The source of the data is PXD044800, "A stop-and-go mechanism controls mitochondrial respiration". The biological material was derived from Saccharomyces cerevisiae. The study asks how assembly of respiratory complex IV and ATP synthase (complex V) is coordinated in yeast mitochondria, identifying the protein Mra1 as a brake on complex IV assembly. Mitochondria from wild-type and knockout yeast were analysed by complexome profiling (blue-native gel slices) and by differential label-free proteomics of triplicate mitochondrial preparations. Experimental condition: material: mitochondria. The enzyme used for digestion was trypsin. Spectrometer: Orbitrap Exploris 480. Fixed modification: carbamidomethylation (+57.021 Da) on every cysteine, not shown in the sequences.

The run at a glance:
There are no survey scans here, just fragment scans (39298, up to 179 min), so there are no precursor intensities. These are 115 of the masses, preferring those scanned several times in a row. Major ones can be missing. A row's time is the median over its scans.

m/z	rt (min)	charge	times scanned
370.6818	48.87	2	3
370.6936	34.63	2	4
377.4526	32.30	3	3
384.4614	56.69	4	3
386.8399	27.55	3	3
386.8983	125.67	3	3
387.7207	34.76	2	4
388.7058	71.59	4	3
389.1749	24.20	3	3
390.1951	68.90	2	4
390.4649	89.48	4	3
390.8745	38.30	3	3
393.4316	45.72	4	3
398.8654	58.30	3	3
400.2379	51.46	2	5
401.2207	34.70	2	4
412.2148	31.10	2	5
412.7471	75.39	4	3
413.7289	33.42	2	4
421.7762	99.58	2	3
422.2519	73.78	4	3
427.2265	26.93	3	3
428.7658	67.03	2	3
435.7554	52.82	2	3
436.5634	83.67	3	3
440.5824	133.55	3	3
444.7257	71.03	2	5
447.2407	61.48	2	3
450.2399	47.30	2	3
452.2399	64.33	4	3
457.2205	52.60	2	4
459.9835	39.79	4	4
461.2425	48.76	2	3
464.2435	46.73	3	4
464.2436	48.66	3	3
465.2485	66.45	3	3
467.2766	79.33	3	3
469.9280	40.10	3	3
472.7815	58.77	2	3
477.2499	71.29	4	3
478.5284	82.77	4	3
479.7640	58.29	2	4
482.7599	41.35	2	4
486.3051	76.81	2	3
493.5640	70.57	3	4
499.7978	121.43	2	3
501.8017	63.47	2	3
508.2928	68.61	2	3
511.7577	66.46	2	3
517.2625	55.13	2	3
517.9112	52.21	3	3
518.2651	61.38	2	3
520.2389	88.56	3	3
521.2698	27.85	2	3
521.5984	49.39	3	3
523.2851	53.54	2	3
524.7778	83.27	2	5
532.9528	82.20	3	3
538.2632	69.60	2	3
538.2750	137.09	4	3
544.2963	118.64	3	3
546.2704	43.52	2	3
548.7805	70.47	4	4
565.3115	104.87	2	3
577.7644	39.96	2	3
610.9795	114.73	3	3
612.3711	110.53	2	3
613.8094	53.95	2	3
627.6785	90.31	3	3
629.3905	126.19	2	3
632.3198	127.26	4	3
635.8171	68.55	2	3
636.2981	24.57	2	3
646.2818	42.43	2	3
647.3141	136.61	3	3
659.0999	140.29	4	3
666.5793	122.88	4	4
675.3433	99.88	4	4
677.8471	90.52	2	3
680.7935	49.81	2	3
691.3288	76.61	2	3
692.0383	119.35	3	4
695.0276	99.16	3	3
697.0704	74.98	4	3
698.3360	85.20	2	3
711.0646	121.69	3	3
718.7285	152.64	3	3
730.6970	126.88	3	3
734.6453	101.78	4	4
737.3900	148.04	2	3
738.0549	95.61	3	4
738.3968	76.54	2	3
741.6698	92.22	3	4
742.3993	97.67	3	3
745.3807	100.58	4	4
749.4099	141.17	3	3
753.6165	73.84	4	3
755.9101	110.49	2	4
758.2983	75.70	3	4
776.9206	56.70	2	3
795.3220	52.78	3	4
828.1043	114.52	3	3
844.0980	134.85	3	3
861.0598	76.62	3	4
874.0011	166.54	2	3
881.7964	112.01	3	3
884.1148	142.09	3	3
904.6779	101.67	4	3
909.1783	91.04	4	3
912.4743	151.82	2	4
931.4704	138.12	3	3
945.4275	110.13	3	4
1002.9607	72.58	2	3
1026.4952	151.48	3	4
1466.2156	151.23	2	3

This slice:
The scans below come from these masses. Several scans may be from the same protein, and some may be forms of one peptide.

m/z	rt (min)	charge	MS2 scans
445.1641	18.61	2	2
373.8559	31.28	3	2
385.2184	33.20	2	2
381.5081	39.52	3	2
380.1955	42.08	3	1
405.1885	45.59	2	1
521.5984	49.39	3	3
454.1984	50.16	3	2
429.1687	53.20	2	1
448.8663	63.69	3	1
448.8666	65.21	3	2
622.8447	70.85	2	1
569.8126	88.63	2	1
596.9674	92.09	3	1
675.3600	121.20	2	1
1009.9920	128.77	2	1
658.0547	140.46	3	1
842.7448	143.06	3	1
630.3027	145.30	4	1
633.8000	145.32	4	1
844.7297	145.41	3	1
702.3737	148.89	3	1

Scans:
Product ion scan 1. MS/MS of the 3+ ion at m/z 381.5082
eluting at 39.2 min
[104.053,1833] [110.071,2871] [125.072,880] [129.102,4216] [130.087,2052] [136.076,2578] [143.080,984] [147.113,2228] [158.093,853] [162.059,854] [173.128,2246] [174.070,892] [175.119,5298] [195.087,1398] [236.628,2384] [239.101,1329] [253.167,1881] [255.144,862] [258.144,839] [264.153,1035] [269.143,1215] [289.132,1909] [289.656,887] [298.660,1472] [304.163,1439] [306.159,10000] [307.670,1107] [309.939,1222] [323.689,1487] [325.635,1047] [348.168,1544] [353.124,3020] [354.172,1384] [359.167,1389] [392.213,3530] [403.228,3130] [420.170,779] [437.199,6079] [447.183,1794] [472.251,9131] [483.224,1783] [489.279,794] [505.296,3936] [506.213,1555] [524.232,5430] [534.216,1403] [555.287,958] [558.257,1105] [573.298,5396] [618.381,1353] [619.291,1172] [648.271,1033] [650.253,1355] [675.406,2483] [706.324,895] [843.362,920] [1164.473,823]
Candidate sequences:
* IRSDM(+15.99)SMMR | 99%
Interpreted peaks:
y1	175.119
y2	306.159
y3	437.199
y4	524.232
b4	472.251
b4^2	236.628
b5	619.291
b6	706.324
y1-NH3	158.093
y2-NH3	289.132
y3-NH3	420.170
b2-NH3	253.167
b5-CH4SO	555.287
int. RSD	359.167
imm M	104.053

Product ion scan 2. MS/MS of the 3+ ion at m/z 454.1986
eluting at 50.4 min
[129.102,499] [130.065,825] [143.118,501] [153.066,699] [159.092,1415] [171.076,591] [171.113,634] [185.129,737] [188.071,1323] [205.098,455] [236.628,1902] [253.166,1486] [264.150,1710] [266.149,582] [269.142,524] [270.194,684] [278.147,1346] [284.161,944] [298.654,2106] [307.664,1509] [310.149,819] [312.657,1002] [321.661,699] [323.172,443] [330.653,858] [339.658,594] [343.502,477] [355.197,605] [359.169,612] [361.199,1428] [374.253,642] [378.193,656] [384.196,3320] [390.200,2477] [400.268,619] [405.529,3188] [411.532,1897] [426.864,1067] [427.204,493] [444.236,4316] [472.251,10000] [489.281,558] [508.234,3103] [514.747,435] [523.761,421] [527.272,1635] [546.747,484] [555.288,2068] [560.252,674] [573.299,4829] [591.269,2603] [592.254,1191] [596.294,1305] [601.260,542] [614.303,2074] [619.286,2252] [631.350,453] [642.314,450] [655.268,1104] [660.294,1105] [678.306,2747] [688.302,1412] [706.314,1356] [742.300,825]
Candidate sequences:
* IRSDM(+15.99)SM(+31.99)MRW | 45%
* IRSDM(+15.99)SMM(+31.99)RW | 45%
Too few site-determining ions to place the modification firmly.
Interpreted peaks (best match):
y1	205.098
y2	361.199
y4	655.268
y5	742.300
b2	270.194
b4	472.251
b4^2	236.628
b5	619.286
b5^2	310.149
b6	706.314
b2-NH3	253.166
b5-CH4SO	555.288
b6-H2O	688.302
int. RSD	359.169
imm W	159.092

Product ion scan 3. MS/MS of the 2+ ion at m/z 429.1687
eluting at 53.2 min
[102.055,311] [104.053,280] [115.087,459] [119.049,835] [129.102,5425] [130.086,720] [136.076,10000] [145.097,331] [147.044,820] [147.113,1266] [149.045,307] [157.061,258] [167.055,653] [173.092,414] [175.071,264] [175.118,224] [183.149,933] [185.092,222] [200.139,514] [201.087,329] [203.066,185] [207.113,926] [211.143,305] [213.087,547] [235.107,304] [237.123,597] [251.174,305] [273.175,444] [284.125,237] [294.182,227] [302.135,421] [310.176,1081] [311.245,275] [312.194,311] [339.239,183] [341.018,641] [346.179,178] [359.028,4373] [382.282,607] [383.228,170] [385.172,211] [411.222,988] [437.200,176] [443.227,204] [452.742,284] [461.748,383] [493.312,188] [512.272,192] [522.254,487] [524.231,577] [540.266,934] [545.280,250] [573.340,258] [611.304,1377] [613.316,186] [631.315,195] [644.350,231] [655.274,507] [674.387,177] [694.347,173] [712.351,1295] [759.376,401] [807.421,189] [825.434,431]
Against scan 1, this peptide measures about 285.18 Da lighter. The peaks in common include that scan's y1, y3 and y4.
Candidate sequences:
* SDMSMMR | 90%
Interpreted peaks:
y1	175.118
y3	437.200
y4	524.231
y5	655.274
b2	203.066
a2	175.071
imm M	104.053

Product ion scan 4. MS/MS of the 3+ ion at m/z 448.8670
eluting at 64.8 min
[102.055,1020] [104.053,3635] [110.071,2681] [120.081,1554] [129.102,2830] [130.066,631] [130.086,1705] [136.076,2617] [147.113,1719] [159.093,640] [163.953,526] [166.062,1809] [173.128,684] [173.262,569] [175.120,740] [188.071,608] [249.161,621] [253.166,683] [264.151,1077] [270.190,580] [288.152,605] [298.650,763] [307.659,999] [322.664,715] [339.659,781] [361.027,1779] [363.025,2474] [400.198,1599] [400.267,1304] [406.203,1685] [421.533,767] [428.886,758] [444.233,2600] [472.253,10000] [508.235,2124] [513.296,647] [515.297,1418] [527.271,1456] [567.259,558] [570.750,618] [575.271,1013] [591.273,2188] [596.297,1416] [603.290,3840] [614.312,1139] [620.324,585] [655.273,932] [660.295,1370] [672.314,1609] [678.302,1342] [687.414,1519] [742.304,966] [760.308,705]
Candidate sequences:
* IRSDMSM(+15.99)M(+15.99)RW | 99%
Interpreted peaks:
y3	508.235
y4	655.273
y5	742.304
b2	270.190
b4	472.253
b5	603.290
b9^2	570.750
y3-CH4SO	444.233
y4-CH4SO	591.273
y5-CH4SO	678.302
b2-NH3	253.166
b6-H2O	672.314
imm M	104.053
imm W	159.093

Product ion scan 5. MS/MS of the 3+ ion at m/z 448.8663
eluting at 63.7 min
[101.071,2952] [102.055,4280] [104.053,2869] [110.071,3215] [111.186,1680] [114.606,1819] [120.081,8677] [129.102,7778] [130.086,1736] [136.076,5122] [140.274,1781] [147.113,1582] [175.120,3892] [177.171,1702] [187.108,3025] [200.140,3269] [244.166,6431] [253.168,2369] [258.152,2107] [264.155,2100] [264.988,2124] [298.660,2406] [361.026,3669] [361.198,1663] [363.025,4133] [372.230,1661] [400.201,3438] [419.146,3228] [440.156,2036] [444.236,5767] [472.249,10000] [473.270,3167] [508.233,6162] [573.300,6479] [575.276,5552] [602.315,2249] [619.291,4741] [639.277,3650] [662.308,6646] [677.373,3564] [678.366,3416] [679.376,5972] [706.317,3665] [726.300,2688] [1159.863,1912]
Relative to scan 1, the neutral mass is about 202.07 Da heavier. Shared peaks include that scan's b4, b5 and b6. Moved by the same mass: that scan's y2 to 508.233 (y3 here), y3 to 639.277 (y4 here), y4 to 726.300 (y5 here).
Candidate sequences:
* IRSDM(+15.99)SMM(+15.99)RW | 85%
* IRSDM(+15.99)SM(+15.99)MRW | 10%
Too few site-determining ions to place the modification firmly.
Interpreted peaks (best match):
y2	361.198
y3	508.233
y4	639.277
y5	726.300
b4	472.249
b5	619.291
b6	706.317
y3-CH4SO	444.236
y4-CH4SO	575.276
y5-CH4SO	662.308
b2-NH3	253.168
imm M	104.053

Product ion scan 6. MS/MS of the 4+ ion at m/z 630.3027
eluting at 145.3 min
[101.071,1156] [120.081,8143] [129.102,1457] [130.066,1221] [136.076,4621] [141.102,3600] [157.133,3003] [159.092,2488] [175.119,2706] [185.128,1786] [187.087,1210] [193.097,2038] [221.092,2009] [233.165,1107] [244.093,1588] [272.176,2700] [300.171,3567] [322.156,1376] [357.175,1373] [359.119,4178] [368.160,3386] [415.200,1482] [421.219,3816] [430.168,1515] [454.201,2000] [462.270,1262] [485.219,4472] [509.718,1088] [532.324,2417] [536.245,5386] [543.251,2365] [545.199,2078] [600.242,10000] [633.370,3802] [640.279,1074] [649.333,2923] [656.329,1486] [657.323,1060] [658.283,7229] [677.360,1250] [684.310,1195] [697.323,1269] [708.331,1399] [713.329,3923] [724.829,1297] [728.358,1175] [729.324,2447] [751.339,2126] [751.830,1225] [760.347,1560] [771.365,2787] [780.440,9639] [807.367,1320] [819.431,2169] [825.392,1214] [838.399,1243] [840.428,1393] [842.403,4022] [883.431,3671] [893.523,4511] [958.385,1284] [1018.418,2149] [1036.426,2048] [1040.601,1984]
Candidate sequences:
* LWDQDIAIAGTGQIEGLLDYM(+15.99)R + an aluminium ion in place of three protons (+23.958 Da) (site open) | 90%
Interpreted peaks:
y1	175.119
y2	322.156
y3	485.219
y4	600.242
y5	713.329
y7	883.431
y8	1036.426
b2	300.171
b3	415.200
b4	543.251
b5	658.283
b6	771.365
b7	842.403
y3-CH4SO	421.219
y4-CH4SO	536.245
y5-CH4SO	649.333
y7-CH4SO	819.431
y8-H2O	1018.418
y8-H2O^2	509.718
b5-H2O	640.279
a2	272.176
int. QDI	357.175
int. DQD	359.119
int. WDQD	545.199
imm Q	101.071
imm Y	136.076
imm W	159.092

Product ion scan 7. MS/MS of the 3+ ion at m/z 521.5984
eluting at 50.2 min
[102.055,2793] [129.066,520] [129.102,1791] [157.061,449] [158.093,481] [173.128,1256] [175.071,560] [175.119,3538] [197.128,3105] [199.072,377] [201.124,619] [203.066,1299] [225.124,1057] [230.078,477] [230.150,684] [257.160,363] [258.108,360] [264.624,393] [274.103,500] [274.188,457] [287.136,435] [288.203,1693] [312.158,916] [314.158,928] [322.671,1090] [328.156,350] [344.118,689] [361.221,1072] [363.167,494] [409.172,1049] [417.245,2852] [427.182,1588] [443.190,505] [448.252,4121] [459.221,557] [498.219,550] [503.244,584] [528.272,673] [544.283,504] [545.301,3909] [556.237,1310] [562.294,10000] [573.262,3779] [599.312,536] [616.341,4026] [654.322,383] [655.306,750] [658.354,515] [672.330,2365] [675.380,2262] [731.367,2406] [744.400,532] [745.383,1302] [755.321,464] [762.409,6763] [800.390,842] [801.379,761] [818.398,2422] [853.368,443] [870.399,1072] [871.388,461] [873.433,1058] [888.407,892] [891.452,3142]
Candidate sequences:
* TKNDNVESLNSSVR | 99%
Interpreted peaks:
y1	175.119
y2	274.188
y3	361.221
y4	448.252
y5	562.294
y6	675.380
y7	762.409
y8	891.452
y13^2	731.367
b2	230.150
b4	459.221
b5	573.262
b5^2	287.136
b6	672.330
b7	801.379
b8	888.407
y1-NH3	158.093
y2-NH3	257.160
y5-H2O	544.283
y6-NH3	658.354
y7-H2O	744.400
y7-NH3	745.383
y8-H2O	873.433
b5-NH3	556.237
b6-H2O	654.322
b6-NH3	655.306
b6-NH3^2	328.156
b8-H2O	870.399
b8-NH3	871.388
int. SS-H2O	157.061
int. SL-CO	173.128
int. SS	175.071
int. SL	201.124
int. ND	230.078
int. NDN	344.118
int. NDNV	443.190
imm E	102.055

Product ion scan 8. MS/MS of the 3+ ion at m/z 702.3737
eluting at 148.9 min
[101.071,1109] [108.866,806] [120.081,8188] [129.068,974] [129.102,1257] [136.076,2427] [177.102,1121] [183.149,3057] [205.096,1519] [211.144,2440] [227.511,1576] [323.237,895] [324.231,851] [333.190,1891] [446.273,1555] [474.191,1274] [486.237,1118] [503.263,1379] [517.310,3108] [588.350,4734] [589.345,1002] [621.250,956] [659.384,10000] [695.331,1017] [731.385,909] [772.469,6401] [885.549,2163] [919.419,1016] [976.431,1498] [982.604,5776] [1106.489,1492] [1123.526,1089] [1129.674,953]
Candidate sequences:
* GFANITDEQFPLLAAAITGR | 99%
Interpreted peaks:
y3	333.190
y4	446.273
y5	517.310
y6	588.350
y7	659.384
y8	772.469
y9	885.549
y10	982.604
y11	1129.674
b2	205.096
b5	503.263
b9	976.431
b5-NH3	486.237
b10-NH3	1106.489
a2	177.102
int. PL-CO	183.149
int. PL	211.144
int. PLL	324.231
imm Q	101.071
imm F	120.081

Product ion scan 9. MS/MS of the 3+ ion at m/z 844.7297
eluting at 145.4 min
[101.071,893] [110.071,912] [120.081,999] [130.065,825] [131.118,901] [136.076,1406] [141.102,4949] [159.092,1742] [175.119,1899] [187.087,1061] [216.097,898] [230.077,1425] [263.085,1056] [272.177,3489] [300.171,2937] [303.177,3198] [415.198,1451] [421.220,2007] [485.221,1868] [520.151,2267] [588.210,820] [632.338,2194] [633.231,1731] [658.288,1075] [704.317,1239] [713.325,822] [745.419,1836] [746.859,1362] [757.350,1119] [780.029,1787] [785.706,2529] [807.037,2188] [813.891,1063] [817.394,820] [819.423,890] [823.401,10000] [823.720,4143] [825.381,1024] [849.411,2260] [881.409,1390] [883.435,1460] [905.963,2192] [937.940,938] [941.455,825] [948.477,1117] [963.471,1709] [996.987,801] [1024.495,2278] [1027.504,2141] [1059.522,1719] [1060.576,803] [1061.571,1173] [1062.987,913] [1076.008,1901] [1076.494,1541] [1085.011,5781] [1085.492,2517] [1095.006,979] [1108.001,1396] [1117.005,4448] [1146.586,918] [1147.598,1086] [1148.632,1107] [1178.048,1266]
Candidate sequences:
* LWDQDIAIAGTGQIEGLLDYM(+15.99)R + a calcium ion in place of two protons (+37.947 Da) (site open) | 40%
* something else | 60%
Interpreted peaks:
y1	175.119
y3	485.221
y5	713.325
y7	883.435
y16^2	881.409
y17^2	937.940
y20^2	1117.005
y21^3	807.037
b2	300.171
b3	415.198
b5	658.288
y3-CH4SO	421.220
y16-CH4SO^2	849.411
y20-CH4SO^2	1085.011
y20-H2O^2	1108.001
b7-NH3	825.381
a2	272.177
p-CH4SO^3	823.401
int. GTG	216.097
imm Q	101.071
imm Y	136.076
imm W	159.092

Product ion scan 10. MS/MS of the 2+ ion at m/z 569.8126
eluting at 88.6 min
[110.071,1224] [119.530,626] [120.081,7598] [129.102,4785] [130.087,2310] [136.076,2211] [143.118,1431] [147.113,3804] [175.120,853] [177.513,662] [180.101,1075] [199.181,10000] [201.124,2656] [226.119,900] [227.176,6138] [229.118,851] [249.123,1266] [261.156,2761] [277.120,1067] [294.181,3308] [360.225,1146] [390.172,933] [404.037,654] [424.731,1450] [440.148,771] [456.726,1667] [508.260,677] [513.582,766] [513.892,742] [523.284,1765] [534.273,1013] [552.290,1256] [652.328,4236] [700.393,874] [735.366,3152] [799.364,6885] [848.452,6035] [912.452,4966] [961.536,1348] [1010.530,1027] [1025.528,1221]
Candidate sequences:
* ILIM(+15.99)EYVGGK | 99%
Interpreted peaks:
y1	147.113
y3	261.156
y4	360.225
y5	523.284
y6	652.328
y7	799.364
y8	912.452
y8^2	456.726
y9	1025.528
b2	227.176
y1-H2O	129.102
y1-NH3	130.087
y7-CH4SO	735.366
y8-CH4SO	848.452
y8-CH4SO^2	424.731
y9-CH4SO	961.536
a2	199.181
int. IM(+15.99)E	390.172
int. M(+15.99)EY	440.148
imm Y	136.076

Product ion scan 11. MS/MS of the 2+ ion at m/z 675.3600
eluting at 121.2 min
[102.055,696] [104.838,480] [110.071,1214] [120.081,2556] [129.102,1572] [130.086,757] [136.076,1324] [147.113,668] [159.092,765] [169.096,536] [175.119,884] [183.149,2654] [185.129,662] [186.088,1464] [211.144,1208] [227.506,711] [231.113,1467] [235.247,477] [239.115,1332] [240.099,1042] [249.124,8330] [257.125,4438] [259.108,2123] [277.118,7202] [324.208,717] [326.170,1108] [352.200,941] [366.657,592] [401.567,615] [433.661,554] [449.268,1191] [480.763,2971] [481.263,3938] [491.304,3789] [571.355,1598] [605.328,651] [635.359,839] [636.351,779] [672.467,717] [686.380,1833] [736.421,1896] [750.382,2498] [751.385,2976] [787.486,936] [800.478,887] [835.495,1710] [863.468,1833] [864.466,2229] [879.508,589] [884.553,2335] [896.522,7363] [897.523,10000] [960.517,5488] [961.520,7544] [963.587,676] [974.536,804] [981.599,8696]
Candidate sequences:
* EFIPLDVM(+15.99)LTR | 99%
Interpreted peaks:
y1	175.119
y5	635.359
y6	750.382
y7	863.468
y8	960.517
y8^2	480.763
b2	277.118
y5-CH4SO	571.355
y6-CH4SO	686.380
y8-CH4SO	896.522
b2-H2O	259.108
a1	102.055
a2	249.124
int. PLD	326.170
imm F	120.081

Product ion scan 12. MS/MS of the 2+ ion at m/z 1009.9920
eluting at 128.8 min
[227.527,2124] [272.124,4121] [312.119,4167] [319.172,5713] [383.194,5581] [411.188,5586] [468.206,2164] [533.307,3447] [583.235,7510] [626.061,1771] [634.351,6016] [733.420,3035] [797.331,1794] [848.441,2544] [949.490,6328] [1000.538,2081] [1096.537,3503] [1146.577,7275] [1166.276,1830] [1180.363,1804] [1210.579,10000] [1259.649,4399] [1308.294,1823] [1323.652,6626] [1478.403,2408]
Candidate sequences:
* (-17.03)-QAEVGDILNM(+15.99)TDVTTLGSR | 99%
Interpreted peaks:
y3	319.172
y5	533.307
y6	634.351
y7	733.420
y8	848.441
y9	949.490
y10	1096.537
y11	1210.579
y12	1323.652
b3	312.119
b4	411.188
b5	468.206
b6	583.235
y11-CH4SO	1146.577
a4	383.194
int. VGD	272.124

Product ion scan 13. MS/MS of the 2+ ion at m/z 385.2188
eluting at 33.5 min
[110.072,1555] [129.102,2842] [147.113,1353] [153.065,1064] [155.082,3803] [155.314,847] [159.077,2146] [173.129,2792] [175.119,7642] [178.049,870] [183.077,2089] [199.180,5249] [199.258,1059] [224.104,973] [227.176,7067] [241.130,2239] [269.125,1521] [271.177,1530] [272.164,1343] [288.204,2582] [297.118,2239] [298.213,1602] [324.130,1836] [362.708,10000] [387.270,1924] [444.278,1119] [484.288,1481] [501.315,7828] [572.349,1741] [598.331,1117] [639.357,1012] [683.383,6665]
Candidate sequences: no confident match

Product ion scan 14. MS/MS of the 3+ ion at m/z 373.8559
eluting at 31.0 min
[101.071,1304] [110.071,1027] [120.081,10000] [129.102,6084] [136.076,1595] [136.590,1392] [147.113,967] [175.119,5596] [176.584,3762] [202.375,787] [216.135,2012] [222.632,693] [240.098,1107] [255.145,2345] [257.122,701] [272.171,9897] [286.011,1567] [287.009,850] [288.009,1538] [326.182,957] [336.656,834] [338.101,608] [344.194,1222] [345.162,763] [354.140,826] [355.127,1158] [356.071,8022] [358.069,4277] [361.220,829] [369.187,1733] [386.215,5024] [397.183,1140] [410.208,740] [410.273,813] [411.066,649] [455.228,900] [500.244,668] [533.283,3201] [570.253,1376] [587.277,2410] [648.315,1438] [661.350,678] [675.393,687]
Candidate sequences:
* SKQQDFNPR | 99%
Interpreted peaks:
y1	175.119
y2	272.171
y2^2	136.590
y3	386.215
y4	533.283
y5	648.315
b2	216.135
b3	344.194
b5	587.277
y2-NH3	255.145
y3-NH3	369.187
b3-H2O	326.182
b4-NH3	455.228
b5-NH3	570.253
int. QQ	257.122
int. KQQD	500.244
imm Q	101.071
imm F	120.081

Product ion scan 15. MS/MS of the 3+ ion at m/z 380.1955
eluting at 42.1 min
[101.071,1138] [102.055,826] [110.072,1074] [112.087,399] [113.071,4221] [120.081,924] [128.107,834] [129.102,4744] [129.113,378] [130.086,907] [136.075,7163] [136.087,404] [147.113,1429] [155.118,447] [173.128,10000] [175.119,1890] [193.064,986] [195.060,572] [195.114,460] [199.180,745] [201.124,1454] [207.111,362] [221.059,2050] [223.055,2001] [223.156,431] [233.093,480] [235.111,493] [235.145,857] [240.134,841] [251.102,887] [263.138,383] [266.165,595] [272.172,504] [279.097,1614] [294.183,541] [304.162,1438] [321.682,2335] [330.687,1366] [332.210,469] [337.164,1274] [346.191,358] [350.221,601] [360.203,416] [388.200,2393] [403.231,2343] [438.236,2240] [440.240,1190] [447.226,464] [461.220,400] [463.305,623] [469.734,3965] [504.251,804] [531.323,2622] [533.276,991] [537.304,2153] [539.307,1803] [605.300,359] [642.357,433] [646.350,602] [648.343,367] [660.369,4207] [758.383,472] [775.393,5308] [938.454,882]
Candidate sequences:
* TVYDEKVER | 99%
Interpreted peaks:
y1	175.119
y2	304.162
y3	403.231
y4	531.323
y4^2	266.165
y5	660.369
y5^2	330.687
y6	775.393
y6^2	388.200
y7	938.454
y7^2	469.734
b2	201.124
y5-H2O	642.357
y5-H2O^2	321.682
y7-NH3^2	461.220
a2	173.128
int. VY-CO	235.145
int. YD-CO	251.102
int. VY	263.138
int. YD	279.097
imm E	102.055
imm R-NH3	112.087
imm R	129.113
imm Y	136.075

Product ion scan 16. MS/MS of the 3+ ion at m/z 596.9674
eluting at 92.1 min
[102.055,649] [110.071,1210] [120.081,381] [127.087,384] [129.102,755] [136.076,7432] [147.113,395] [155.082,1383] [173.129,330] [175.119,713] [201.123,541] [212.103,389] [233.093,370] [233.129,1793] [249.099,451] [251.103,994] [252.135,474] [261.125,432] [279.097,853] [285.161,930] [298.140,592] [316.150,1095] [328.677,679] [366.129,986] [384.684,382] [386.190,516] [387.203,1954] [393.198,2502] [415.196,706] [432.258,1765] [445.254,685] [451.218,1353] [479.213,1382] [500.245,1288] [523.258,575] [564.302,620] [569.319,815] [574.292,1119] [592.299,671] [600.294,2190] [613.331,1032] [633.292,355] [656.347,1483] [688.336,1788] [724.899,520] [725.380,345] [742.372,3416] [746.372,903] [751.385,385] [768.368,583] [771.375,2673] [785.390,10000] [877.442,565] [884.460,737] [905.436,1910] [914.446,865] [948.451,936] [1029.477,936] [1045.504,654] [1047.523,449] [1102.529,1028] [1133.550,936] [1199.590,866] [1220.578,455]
Candidate sequences:
* RLDDLEYIDSHGISR | 99%
Interpreted peaks:
y1	175.119
y4	432.258
y5	569.319
y5^2	285.161
y6	656.347
y6^2	328.677
y7	771.375
y7^2	386.190
y8	884.460
y9	1047.523
b4	500.245
b5	613.331
b6	742.372
b7	905.436
b9	1133.550
b10	1220.578
b2-NH3^2	127.087
a7	877.442
int. IDS-H2O	298.140
int. IDS	316.150
int. YIDS	479.213
imm E	102.055
imm H	110.071
imm Y	136.076

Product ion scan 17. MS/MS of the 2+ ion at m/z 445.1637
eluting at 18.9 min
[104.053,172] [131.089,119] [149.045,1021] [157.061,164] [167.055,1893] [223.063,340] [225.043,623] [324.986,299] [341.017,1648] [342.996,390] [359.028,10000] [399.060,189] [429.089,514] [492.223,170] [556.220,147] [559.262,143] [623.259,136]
Candidate sequences:
* SDMSM(+15.99)M(+15.99)R | 50%
* something else | 50%
Interpreted peaks:
y4	556.220
y4-CH4SO	492.223
imm M	104.053

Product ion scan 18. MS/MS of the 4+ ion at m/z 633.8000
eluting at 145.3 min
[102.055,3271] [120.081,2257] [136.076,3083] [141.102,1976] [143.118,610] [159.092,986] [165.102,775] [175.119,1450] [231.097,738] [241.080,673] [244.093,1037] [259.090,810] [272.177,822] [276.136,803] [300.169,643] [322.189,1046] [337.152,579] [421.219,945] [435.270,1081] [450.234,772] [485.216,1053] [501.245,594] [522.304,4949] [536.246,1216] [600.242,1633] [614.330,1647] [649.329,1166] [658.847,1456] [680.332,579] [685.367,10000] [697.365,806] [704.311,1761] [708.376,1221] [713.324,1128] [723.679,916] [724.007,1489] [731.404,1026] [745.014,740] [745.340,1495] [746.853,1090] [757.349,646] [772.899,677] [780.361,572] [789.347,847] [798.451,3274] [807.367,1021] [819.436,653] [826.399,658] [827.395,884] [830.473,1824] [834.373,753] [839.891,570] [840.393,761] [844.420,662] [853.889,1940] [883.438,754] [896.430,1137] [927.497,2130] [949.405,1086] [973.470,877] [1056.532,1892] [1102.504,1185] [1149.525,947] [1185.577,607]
Candidate sequences:
* LWDQDIAIAGTGQIEGLLDYM(+15.99)R + a calcium ion in place of two protons (+37.947 Da) (site open) | 40%
* something else | 60%
Interpreted peaks:
y1	175.119
y3	485.216
y4	600.242
y5	713.324
y6	826.399
y7	883.438
y14^2	789.347
b2	300.169
y3-CH4SO	421.219
y4-CH4SO	536.246
y5-CH4SO	649.329
y7-CH4SO	819.436
y14-CH4SO^2	757.349
a2	272.177
imm Y	136.076
imm W	159.092

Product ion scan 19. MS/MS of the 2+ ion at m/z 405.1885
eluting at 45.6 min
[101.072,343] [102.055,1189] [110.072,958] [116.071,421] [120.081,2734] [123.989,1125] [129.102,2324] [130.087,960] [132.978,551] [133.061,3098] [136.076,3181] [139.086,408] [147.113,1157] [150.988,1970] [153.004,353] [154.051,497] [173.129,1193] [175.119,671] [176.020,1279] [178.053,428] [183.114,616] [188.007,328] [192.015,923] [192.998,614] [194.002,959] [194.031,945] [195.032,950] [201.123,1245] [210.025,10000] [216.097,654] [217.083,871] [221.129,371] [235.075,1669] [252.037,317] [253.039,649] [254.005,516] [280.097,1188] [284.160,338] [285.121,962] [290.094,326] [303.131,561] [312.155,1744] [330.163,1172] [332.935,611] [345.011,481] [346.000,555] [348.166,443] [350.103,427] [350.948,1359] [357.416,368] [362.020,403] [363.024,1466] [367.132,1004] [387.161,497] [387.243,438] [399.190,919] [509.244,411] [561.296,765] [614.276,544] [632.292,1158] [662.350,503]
Candidate sequences:
* ISELSM(+15.99)N | 95%
Interpreted peaks:
y1	133.061
y2	280.097
y3	367.132
b2	201.123
b3	330.163
y2-CH4SO	216.097
y3-CH4SO	303.131
y3-NH3	350.103
y6-CH4SO	632.292
b2-H2O	183.114
b3-H2O	312.155
a2	173.129
imm E	102.055

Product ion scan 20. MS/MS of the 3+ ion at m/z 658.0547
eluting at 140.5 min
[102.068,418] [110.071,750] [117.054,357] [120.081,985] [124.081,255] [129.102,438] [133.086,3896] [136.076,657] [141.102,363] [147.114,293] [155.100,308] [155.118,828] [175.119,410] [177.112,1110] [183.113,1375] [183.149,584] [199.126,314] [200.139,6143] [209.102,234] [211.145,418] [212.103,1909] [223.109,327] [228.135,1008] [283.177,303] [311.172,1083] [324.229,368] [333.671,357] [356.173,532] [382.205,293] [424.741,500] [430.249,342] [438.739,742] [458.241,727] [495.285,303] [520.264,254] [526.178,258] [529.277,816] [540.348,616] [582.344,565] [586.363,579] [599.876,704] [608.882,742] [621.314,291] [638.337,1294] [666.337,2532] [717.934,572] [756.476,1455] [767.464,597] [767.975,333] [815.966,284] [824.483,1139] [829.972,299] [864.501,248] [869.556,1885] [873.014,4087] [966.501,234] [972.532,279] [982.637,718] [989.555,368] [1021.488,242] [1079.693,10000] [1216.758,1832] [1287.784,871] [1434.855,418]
Candidate sequences:
* NLPNVFAHPLIVANALIR | 99%
Interpreted peaks:
y1	175.119
y5	586.363
y7	756.476
y8	869.556
y9	982.637
y10	1079.693
y10^2	540.348
y11	1216.758
y11^2	608.882
y12	1287.784
y13	1434.855
y13^2	717.934
y14^2	767.464
y15^2	824.483
y16^2	873.014
y16^3	582.344
b2	228.135
y15-NH3^2	815.966
y16-NH3^2	864.501
a2	200.139
int. LP-CO	183.149
int. AH	209.102
int. LP	211.145
int. PN	212.103
int. PNV	311.172
int. PLI	324.229
int. FAH	356.173
int. PNVF	458.241
int. PNVFA	529.277
int. PNVFAH	666.337
imm H	110.071
imm F	120.081

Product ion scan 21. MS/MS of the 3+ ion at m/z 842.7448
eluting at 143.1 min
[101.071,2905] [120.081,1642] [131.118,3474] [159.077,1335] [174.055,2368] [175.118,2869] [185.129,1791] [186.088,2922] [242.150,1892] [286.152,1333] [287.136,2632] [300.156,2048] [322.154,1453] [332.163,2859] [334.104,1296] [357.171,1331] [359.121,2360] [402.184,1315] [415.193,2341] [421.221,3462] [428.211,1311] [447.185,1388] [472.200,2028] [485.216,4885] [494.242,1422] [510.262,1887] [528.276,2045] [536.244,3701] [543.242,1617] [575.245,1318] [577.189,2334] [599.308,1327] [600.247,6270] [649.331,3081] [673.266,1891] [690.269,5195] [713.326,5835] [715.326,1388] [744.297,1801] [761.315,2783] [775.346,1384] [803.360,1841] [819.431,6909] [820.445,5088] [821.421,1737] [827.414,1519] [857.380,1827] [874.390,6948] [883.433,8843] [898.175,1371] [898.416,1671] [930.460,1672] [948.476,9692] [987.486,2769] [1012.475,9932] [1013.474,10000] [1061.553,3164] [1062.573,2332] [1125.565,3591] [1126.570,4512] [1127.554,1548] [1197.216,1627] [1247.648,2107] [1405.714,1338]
Compared with scan 6, this peptide measures about 8.03 Da heavier. Recurring here: that scan's y1, y2, y3, y4, y5 and y7.
Candidate sequences:
* LW(+31.99)DQDIAIAGTGQIEGLLDYM(+15.99)R | 85%
* something else | 15%
Interpreted peaks:
y1	175.118
y2	322.154
y3	485.216
y4	600.247
y5	713.326
y5^2	357.171
y7	883.433
y8	1012.475
y9	1125.565
b2	332.163
b3	447.185
b4	575.245
b5	690.269
b6	803.360
b7	874.390
b8	987.486
y3-CH4SO	421.221
y4-CH4SO	536.244
y5-CH4SO	649.331
y7-CH4SO	819.431
y8-CH4SO	948.476
b7-NH3	857.380
int. IAG	242.150
int. TGQ	287.136
int. DIA	300.156
int. DQD	359.121
int. QDIA	428.211
int. DQDI	472.200
int. W(+31.99)DQD	577.189
imm Q	101.071
y8 isotope	1013.474
y9 isotope	1126.570

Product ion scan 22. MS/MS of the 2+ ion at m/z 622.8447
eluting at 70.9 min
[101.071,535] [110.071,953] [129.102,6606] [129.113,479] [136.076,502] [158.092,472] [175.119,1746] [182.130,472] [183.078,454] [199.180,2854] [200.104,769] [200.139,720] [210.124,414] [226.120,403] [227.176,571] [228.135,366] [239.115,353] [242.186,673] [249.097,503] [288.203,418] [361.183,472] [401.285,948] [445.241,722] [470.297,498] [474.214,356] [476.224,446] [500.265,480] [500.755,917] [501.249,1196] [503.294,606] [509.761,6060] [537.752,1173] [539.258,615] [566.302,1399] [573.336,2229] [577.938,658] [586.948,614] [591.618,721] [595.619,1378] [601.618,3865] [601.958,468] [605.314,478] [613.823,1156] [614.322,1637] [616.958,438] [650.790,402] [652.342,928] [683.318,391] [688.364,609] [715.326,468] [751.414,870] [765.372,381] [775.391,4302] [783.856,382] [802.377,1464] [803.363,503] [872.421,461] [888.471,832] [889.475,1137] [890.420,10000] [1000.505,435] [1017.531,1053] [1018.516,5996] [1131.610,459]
Candidate sequences:
* LLKDSDGDILR | 99%
Interpreted peaks:
y1	175.119
y2	288.203
y3	401.285
y5	573.336
y6	688.364
y7	775.391
y8	890.420
y9	1018.516
y9^2	509.761
y10	1131.610
y10^2	566.302
b2	227.176
b4	470.297
y1-NH3	158.092
y9-H2O	1000.505
y9-H2O^2	500.755
y9-NH3^2	501.249
a2	199.180
int. LK	242.186
imm R	129.113

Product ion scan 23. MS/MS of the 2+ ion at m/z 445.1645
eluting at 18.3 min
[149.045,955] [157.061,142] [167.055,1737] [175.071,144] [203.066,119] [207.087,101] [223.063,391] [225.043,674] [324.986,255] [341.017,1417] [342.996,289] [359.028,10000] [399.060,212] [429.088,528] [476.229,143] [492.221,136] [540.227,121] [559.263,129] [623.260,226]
Candidate sequences:
* SDM(+15.99)SM(+15.99)MR | 50%
* SDM(+15.99)SMM(+15.99)R | 40%
Too few site-determining ions to place the modification firmly.
Interpreted peaks (best match):
y4	540.227
b2	203.066
y4-CH4SO	476.229
y5-CH4SO	623.260
a2	175.071

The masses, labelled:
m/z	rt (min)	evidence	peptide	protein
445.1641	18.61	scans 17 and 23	SDMSM(+15.99)M(+15.99)R (uncertain)	COR1, if the peptide is right
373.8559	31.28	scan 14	SKQQDFNPR	MBA1
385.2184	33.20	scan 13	unassigned	-
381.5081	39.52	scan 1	IRSDM(+15.99)SMMR	COR1
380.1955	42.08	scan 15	TVYDEKVER	MCP2
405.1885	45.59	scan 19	ISELSM(+15.99)N	MRPL49
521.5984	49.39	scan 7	TKNDNVESLNSSVR	MRPL51
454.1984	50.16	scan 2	IRSDM(+15.99)SM(+31.99)MRW (site uncertain)	COR1
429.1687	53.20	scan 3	SDMSMMR	COR1
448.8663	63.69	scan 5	IRSDM(+15.99)SMM(+15.99)RW (site uncertain)	COR1
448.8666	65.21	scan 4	IRSDMSM(+15.99)M(+15.99)RW	COR1
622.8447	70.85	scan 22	LLKDSDGDILR	MRPL51
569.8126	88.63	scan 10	ILIM(+15.99)EYVGGK	MCP2
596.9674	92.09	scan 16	RLDDLEYIDSHGISR	MCP2
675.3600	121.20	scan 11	EFIPLDVM(+15.99)LTR	MCP2
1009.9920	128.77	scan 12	(-17.03)-QAEVGDILNM(+15.99)TDVTTLGSR	MRPL49
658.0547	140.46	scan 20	NLPNVFAHPLIVANALIR	MBA1
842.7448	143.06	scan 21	LW(+31.99)DQDIAIAGTGQIEGLLDYM(+15.99)R	COR1
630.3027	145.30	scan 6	LWDQDIAIAGTGQIEGLLDYM(+15.99)R and an aluminium ion in place of three protons (+23.958 Da), position not fixed by the fragments	COR1
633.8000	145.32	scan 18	LWDQDIAIAGTGQIEGLLDYM(+15.99)R, carrying a calcium ion in place of two protons (+37.947 Da) at an undetermined site (only a guess)	COR1, if the peptide is right
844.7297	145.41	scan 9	LWDQDIAIAGTGQIEGLLDYM(+15.99)R, carrying a calcium ion in place of two protons (+37.947 Da) at an undetermined site (only a guess)	COR1, if the peptide is right
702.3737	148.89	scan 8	GFANITDEQFPLLAAAITGR	MCP2

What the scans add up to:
- Scans 1, 2, 3, 4, 5, 6, 21 and 23: 4 peptides of Cytochrome b-c1 complex subunit 1, mitochondrial (COR1, P07256). These scans cover residues 426-457 of its 457 residues. Scans 9, 17 and 18 may belong here too.
- Scans 7 and 22: 2 peptides of Large ribosomal subunit protein mL43 (MRPL51, Q06090). These scans cover residues 100-110 and 113-126 of its 140 residues.
- Scans 8, 10, 11, 15 and 16: 5 peptides of ABC1 family protein MCP2 (MCP2, Q06567). These scans cover residues 218-228, 295-319, 409-428 and 511-519 of its 569 residues.
- Scans 12 and 19: 2 peptides of Large ribosomal subunit protein bL21m (MRPL49, P40858). These scans cover residues 82-100 and 155-161 of its 161 residues.
- Scans 14 and 20: 2 peptides of Inner membrane mitoribosome receptor MBA1, mitochondrial (MBA1, P38300). These scans cover residues 46-54 and 70-87 of its 278 residues.